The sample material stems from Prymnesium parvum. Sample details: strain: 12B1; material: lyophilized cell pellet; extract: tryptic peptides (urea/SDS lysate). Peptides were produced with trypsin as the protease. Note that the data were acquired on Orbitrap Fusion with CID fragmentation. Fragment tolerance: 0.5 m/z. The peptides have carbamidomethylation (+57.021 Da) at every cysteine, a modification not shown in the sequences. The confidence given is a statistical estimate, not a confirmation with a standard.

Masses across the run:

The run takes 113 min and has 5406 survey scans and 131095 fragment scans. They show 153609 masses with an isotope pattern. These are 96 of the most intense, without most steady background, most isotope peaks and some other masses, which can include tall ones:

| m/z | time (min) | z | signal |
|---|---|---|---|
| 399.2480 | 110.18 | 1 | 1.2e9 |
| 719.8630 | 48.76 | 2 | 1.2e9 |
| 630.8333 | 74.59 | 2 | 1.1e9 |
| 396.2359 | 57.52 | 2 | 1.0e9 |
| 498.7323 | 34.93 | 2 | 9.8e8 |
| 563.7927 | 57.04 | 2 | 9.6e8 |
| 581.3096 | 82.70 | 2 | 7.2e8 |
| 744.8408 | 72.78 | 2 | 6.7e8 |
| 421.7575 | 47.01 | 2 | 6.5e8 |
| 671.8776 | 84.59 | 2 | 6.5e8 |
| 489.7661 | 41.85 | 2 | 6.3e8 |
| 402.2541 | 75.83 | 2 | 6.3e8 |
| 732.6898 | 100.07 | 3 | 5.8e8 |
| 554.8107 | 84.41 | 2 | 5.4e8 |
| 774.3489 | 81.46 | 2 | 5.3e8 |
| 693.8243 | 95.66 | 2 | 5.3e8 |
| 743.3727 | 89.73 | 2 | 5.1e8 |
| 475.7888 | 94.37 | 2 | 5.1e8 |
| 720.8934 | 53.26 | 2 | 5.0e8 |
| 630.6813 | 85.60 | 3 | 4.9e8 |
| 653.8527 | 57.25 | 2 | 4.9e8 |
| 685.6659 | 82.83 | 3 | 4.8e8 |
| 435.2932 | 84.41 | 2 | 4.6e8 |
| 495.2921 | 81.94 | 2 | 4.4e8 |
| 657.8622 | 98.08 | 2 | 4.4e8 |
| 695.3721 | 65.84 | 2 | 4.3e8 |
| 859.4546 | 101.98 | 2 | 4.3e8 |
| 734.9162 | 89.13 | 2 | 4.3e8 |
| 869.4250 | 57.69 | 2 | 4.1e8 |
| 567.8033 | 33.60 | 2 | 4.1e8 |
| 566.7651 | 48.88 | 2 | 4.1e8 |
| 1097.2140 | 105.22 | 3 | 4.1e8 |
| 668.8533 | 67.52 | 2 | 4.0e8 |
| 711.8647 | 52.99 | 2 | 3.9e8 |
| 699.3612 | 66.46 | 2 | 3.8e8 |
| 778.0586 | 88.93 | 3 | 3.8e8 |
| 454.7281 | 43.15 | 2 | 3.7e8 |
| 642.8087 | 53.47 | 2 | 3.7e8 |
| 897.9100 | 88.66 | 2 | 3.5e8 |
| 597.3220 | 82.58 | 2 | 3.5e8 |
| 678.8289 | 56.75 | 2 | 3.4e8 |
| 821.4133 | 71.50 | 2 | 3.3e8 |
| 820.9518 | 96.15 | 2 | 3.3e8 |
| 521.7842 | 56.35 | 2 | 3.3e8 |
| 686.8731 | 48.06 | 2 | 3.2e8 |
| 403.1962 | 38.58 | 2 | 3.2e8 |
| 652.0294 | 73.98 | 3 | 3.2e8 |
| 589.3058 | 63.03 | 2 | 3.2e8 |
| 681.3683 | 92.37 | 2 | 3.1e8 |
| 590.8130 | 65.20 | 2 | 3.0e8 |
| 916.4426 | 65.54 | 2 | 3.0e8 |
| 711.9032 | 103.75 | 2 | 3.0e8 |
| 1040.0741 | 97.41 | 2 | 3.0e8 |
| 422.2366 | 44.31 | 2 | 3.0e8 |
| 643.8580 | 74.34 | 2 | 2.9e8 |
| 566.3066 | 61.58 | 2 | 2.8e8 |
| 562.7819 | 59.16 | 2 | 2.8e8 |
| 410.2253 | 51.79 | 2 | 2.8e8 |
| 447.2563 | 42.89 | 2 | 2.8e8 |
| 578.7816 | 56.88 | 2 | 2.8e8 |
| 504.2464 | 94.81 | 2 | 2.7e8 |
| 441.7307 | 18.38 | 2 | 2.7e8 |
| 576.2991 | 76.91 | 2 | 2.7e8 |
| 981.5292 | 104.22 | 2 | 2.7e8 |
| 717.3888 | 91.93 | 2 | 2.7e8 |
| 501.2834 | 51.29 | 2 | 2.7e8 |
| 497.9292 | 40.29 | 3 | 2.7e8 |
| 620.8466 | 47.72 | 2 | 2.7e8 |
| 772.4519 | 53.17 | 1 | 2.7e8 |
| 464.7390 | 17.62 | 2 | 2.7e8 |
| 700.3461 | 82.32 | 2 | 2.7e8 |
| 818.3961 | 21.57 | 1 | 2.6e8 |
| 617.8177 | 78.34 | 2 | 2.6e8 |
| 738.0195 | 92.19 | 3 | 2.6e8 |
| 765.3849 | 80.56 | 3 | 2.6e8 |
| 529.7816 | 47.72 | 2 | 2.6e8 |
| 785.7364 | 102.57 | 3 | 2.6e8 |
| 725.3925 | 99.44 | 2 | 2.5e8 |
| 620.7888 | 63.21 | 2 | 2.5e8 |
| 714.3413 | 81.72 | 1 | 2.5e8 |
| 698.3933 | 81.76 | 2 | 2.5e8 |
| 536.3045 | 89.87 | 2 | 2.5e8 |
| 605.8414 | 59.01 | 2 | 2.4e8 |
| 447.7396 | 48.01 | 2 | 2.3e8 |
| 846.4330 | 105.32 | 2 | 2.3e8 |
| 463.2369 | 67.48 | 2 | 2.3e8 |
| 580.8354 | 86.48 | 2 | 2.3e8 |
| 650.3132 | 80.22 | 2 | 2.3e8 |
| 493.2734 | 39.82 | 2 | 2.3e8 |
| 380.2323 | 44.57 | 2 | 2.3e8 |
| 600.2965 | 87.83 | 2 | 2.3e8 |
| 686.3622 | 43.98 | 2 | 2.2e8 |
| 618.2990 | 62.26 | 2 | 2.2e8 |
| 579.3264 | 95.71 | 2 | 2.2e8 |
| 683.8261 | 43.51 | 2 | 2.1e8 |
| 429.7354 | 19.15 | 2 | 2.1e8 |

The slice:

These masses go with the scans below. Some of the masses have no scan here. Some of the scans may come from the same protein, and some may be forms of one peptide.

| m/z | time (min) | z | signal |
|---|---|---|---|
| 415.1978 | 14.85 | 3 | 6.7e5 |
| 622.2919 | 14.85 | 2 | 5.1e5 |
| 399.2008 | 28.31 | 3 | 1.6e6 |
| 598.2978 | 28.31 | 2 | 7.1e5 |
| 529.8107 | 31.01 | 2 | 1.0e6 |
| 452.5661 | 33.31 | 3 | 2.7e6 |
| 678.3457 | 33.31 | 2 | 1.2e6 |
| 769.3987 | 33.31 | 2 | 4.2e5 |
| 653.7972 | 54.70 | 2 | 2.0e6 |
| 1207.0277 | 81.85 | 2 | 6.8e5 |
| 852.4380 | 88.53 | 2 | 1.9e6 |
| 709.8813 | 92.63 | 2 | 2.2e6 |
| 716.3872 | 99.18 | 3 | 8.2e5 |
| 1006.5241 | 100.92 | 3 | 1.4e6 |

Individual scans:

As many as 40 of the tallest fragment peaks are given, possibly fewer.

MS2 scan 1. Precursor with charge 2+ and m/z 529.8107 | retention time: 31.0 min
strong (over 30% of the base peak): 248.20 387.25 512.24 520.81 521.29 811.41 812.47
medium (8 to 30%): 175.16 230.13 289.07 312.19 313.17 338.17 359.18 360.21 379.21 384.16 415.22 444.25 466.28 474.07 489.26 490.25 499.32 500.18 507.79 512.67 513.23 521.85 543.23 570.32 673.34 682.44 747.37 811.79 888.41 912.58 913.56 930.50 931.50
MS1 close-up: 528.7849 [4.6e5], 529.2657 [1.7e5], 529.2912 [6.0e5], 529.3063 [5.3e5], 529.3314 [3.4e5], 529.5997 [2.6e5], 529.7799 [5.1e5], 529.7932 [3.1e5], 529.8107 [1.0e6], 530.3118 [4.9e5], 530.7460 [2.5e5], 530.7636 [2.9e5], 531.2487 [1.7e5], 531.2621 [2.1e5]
Ion assignments:
y2 248.20
b6 682.44
b7 811.41
b8 912.58
y3-H2O 359.18
b3-NH3 338.17
a2 or y2-H2O 230.13
precursor-H2O^2 521.29
b8 isotope 913.56
Candidate peptides:
- RTPTLLETK - 0.75
Protein: Uncharacterized protein (AB1Y20_013583, A0AB34IFI7), if the peptide is right

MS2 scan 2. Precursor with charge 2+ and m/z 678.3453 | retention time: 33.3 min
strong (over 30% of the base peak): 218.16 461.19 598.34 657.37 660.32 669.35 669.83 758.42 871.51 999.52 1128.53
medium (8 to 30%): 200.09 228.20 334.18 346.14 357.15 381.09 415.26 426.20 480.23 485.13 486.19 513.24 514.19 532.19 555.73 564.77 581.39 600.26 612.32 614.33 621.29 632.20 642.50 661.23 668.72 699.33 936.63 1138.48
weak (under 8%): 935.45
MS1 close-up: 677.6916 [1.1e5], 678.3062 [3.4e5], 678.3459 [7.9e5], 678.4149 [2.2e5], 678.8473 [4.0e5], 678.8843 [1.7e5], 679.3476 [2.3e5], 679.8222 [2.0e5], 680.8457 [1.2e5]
Ion assignments:
y2 218.16
y4 426.20
y5 513.24
y6 600.26
y7 657.37
y8 758.42
y9 871.51
y10 999.52
y11 1128.53
y11^2 564.77
y12^2 621.29
b2 228.20
b3 357.15
b4 485.13
b5 598.34
b6 699.33
b11 1138.48
y11-H2O^2 555.73
y12-H2O^2 612.32
b5-NH3 581.39
a2 or y2-H2O 200.09
precursor-H2O^2 669.35
Candidate peptides:
- NLEQLTGSSAHAK - 0.99
Protein: Uncharacterized protein (AB1Y20_013583, A0AB34IFI7)

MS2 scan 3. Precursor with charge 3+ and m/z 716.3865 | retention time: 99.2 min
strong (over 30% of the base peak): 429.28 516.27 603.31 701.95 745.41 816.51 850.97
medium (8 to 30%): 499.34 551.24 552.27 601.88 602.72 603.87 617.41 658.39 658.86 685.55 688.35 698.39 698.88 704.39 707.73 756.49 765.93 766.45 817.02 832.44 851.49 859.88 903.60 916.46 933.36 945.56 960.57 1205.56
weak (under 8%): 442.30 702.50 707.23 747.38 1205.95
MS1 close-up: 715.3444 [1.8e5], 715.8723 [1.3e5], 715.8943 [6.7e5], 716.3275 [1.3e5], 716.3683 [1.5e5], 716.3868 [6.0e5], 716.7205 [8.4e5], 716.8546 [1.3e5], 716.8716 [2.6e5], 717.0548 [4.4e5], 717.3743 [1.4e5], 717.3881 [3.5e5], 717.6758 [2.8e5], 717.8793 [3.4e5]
Ion assignments:
y4 429.28
y5 516.27
y6 617.41
y7 688.35
y8 745.41
y9 832.44
y10 945.56
b14^2 601.88
b15^2 658.86
b16^2 701.95
b18^2 765.93
b19^2 816.51
b20^2 859.88
y5-NH3 499.34
b20-H2O^2 850.97
a7 442.30
Candidate peptides:
- AAAGGAALHLAAQVLSGATSPGQK - 0.90
Protein: Uncharacterized protein (AB1Y20_013583, A0AB34IFI7)

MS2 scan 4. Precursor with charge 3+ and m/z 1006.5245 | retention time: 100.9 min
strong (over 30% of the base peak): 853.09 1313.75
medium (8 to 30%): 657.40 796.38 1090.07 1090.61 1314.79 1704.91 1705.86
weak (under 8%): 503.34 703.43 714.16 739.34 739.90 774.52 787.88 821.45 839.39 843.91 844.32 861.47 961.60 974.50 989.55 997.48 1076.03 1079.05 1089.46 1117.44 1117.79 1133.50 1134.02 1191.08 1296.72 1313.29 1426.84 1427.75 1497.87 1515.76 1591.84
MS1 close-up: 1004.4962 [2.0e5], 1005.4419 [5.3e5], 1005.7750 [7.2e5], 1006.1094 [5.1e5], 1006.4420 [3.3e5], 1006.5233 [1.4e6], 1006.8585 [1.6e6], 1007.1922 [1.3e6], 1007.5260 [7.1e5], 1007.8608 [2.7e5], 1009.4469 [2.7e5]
Ion assignments:
y5 503.34
y7 703.43
y8 774.52
y9 861.47
y10 989.55
y13 1313.75
y13^2 657.40
y14 1426.84
y14^2 714.16
y15 1497.87
b15 1591.84
b15^2 796.38
b16 1704.91
b16^2 853.09
b20^2 1079.05
y13-NH3 1296.72
y14 isotope 1427.75
b16 isotope 1705.86
Candidate peptides:
- ILNPHLLASASENCALPVQQSASLLDGAK - 0.90
Protein: Uncharacterized protein (AB1Y20_013583, A0AB34IFI7)

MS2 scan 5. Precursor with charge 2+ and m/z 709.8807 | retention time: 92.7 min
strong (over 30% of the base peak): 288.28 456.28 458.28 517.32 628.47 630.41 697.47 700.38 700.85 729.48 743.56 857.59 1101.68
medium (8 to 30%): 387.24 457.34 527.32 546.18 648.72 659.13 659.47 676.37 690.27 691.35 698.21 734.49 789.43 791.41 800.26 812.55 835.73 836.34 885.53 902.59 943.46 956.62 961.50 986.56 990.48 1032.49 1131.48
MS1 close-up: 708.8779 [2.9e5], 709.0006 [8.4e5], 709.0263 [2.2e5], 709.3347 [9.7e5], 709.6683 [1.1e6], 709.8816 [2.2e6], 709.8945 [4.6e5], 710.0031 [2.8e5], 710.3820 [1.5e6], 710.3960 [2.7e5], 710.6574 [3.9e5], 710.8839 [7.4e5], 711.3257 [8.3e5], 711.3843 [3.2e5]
Ion assignments:
y2 288.28
y3 387.24
y4 458.28
y6 628.47
y7 729.48
y8 857.59
y9 986.56
y10 1101.68
b6 690.27
b7 791.41
b9 961.50
b10 1032.49
b11 1131.48
b9-H2O 943.46
precursor-H2O^2 700.85
Candidate peptides:
- LGFDEQTGIAVLR - 0.99
Protein: Uncharacterized protein (AB1Y20_013583, A0AB34IFI7)

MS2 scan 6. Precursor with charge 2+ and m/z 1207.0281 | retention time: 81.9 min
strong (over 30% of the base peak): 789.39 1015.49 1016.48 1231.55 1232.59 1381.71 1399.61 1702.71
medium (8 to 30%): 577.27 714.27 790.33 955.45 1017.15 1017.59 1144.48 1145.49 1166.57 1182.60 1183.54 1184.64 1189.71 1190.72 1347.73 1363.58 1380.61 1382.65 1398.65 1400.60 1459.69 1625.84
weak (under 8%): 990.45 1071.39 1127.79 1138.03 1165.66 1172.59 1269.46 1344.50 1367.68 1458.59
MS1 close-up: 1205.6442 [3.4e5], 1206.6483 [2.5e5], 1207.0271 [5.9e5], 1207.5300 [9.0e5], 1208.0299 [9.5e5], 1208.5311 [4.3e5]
Ion assignments:
y5 577.27
y7 789.39
y9 1015.49
y10 1144.48
y11 1231.55
y12 1344.50
y13 1458.59
y18^2 1071.39
b8 955.45
b10 1182.60
b11 1269.46
b12 1398.65
b10-NH3 1165.66
b12-H2O 1380.61
b12-NH3 1381.71
y7 isotope 790.33
y9 isotope 1016.48
y10 isotope 1145.49
y11 isotope 1232.59
b12-NH3 isotope 1382.65
Candidate peptides:
- SGQYYLNENISEPEPDSSPMR - 0.90
Protein: Uncharacterized protein (AB1Y20_013583, A0AB34IFI7)

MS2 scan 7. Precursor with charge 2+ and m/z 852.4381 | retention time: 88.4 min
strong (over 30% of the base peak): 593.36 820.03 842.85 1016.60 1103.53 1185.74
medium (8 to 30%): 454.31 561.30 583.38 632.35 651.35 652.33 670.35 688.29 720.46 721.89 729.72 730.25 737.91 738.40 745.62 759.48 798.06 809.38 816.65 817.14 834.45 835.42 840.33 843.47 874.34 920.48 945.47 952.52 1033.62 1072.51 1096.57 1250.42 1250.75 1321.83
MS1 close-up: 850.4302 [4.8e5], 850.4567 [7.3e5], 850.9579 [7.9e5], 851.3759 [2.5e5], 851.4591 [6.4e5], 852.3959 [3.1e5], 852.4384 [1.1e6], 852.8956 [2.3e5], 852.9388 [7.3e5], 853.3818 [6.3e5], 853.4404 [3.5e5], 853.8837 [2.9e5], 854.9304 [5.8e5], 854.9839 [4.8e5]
Ion assignments:
y7 759.48
y9 1016.60
y10 1103.53
y11 1250.75
y12 1321.83
b5 454.31
b7 688.29
b9 945.47
b6-H2O 583.38
b7-H2O 670.35
precursor-H2O^2 843.47
Candidate peptides:
- TPAIAFSPCPSVSLTR - 0.90
Protein: Uncharacterized protein (AB1Y20_013583, A0AB34IFI7)

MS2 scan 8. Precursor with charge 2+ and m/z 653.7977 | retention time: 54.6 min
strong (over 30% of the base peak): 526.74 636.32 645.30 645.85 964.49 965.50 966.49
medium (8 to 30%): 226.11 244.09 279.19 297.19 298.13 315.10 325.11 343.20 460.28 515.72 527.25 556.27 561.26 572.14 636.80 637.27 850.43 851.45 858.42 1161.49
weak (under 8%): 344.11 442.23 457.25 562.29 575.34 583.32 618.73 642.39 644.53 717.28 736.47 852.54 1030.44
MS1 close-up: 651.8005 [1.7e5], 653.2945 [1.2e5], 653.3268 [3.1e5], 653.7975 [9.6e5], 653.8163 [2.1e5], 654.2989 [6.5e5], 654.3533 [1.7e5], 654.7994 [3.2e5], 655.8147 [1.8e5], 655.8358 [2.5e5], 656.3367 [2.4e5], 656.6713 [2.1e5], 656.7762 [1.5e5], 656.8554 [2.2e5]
Ion assignments:
y4 460.28
y5 575.34
y7 850.43
y8 964.49
y10^2 561.26
b3 244.09
b4 343.20
b5 457.25
b6 572.14
y4-H2O 442.23
y6-H2O 717.28
b3-H2O 226.11
b4-H2O 325.11
b10-NH3 1030.44
a4 315.10
Candidate peptides:
- ADGVNDCDSLLK - 0.99
Protein: Uncharacterized protein (AB1Y20_013583, A0AB34IFI7)

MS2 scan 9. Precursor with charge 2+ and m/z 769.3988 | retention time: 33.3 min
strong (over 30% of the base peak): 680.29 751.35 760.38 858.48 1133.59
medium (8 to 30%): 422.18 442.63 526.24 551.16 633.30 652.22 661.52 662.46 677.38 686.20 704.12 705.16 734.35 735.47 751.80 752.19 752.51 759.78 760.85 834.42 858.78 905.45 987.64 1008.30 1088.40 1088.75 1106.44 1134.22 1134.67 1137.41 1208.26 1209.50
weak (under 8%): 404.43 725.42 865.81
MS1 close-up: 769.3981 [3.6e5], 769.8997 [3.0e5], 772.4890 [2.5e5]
Ion assignments:
y7 633.30
y10 858.48
y11 987.64
y12 1088.40
y15^2 677.38
b6 551.16
b7 680.29
b9 834.42
b10 905.45
b7-H2O 662.46
a5 422.18
a7 652.22
precursor-H2O^2 760.38
Candidate peptides:
- AIAGHTEPGAGLSGATK - 0.90
Protein: Uncharacterized protein (AB1Y20_013583, A0AB34IFI7)

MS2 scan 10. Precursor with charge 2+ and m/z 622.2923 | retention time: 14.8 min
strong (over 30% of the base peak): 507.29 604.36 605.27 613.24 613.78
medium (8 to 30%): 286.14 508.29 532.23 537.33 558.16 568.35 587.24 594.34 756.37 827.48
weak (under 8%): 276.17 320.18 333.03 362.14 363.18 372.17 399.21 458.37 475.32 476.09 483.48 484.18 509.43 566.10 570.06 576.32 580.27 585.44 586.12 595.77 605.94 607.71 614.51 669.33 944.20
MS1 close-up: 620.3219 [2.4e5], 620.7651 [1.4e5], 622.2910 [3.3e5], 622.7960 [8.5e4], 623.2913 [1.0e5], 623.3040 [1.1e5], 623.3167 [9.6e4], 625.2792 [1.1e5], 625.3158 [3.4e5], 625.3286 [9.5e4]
Ion assignments:
y3 333.03
y5 475.32
y6 532.23
y7 669.33
y8 756.37
y9 827.48
b3 286.14
y5-NH3 458.37
b4-H2O 399.21
y12^2 or b6-NH3 558.16
precursor-H2O^2 613.78
Candidate peptides:
- EVGMASHGAASAR - 0.99
Protein: Uncharacterized protein (AB1Y20_013583, A0AB34IFI7)

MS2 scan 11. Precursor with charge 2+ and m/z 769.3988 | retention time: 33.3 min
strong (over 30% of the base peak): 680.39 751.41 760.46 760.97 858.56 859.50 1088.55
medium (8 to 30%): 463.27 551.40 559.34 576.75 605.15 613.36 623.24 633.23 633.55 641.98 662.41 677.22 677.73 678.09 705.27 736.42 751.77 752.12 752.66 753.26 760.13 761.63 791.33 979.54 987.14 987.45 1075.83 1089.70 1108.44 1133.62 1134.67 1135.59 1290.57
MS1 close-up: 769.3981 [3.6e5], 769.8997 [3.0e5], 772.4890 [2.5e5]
The same precursor as scan 9 and at about the same time. Recurring here: scan 9's b6, b7, y7, y10, y11 and y12.
Ion assignments:
y5 463.27
y7 633.23
y10 858.56
y11 987.45
y12 1088.55
y13^2 613.36
y14^2 641.98
b6 551.40
b7 680.39
b15 1290.57
y6-NH3 559.34
b7-H2O 662.41
precursor-H2O^2 760.46
y10 isotope 859.50
y12 isotope 1089.70
Candidate peptides:
- AIAGHTEPGAGLSGATK - 0.99
Protein: Uncharacterized protein (AB1Y20_013583, A0AB34IFI7)

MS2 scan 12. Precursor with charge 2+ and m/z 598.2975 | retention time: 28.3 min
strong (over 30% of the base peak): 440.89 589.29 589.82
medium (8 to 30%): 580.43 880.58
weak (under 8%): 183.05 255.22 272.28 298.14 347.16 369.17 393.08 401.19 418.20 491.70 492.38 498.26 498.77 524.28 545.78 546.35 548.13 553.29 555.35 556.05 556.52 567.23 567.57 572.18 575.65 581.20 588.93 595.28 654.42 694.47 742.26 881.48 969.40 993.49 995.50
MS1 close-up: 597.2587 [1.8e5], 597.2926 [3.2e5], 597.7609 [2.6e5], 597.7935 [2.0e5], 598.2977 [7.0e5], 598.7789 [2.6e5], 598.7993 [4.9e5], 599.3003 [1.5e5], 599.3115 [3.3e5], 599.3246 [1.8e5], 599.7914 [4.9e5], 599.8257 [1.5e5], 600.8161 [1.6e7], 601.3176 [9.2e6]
Ion assignments:
y3 347.16
y4 418.20
y5 555.35
y6 654.42
y8 880.58
y8^2 440.89
y9 995.50
y9^2 498.26
b2-H2O 183.05
b3-H2O 298.14
b5-H2O 524.28
precursor-H2O^2 589.29
y8 isotope 881.48
Candidate peptides:
- EADPEVHASLK - 0.99
Protein: Uncharacterized protein (AB1Y20_013583, A0AB34IFI7)

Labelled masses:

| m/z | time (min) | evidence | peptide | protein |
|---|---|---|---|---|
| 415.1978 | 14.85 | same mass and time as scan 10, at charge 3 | EVGMASHGAASAR | Uncharacterized protein (A0AB34IFI7) |
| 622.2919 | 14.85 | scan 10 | EVGMASHGAASAR | Uncharacterized protein (A0AB34IFI7) |
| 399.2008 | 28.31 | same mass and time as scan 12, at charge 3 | EADPEVHASLK | Uncharacterized protein (A0AB34IFI7) |
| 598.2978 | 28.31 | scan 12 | EADPEVHASLK | Uncharacterized protein (A0AB34IFI7) |
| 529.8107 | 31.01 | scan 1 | RTPTLLETK (uncertain) | Uncharacterized protein (A0AB34IFI7), if the peptide is right |
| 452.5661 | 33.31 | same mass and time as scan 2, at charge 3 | NLEQLTGSSAHAK | Uncharacterized protein (A0AB34IFI7) |
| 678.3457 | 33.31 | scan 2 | NLEQLTGSSAHAK | Uncharacterized protein (A0AB34IFI7) |
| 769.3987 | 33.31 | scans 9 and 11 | AIAGHTEPGAGLSGATK | Uncharacterized protein (A0AB34IFI7) |
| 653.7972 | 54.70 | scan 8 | ADGVNDCDSLLK | Uncharacterized protein (A0AB34IFI7) |
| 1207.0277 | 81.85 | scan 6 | SGQYYLNENISEPEPDSSPMR | Uncharacterized protein (A0AB34IFI7) |
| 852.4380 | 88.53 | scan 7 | TPAIAFSPCPSVSLTR | Uncharacterized protein (A0AB34IFI7) |
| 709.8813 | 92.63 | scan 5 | LGFDEQTGIAVLR | Uncharacterized protein (A0AB34IFI7) |
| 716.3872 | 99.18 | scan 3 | AAAGGAALHLAAQVLSGATSPGQK | Uncharacterized protein (A0AB34IFI7) |
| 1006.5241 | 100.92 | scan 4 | ILNPHLLASASENCALPVQQSASLLDGAK | Uncharacterized protein (A0AB34IFI7) |

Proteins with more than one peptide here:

- Scans 2, 3, 4, 5, 6, 7, 8, 9, 10, 11 and 12: 10 peptides of Uncharacterized protein (AB1Y20_013583, A0AB34IFI7). These scans cover residues 1161-1173, 1695-1711, 1729-1757, 2098-2113, 2273-2297, 2547-2559, 2812-2835, 2919-2939 and 4151-4161 of its 5756 residues. Scan 1 may belong here too.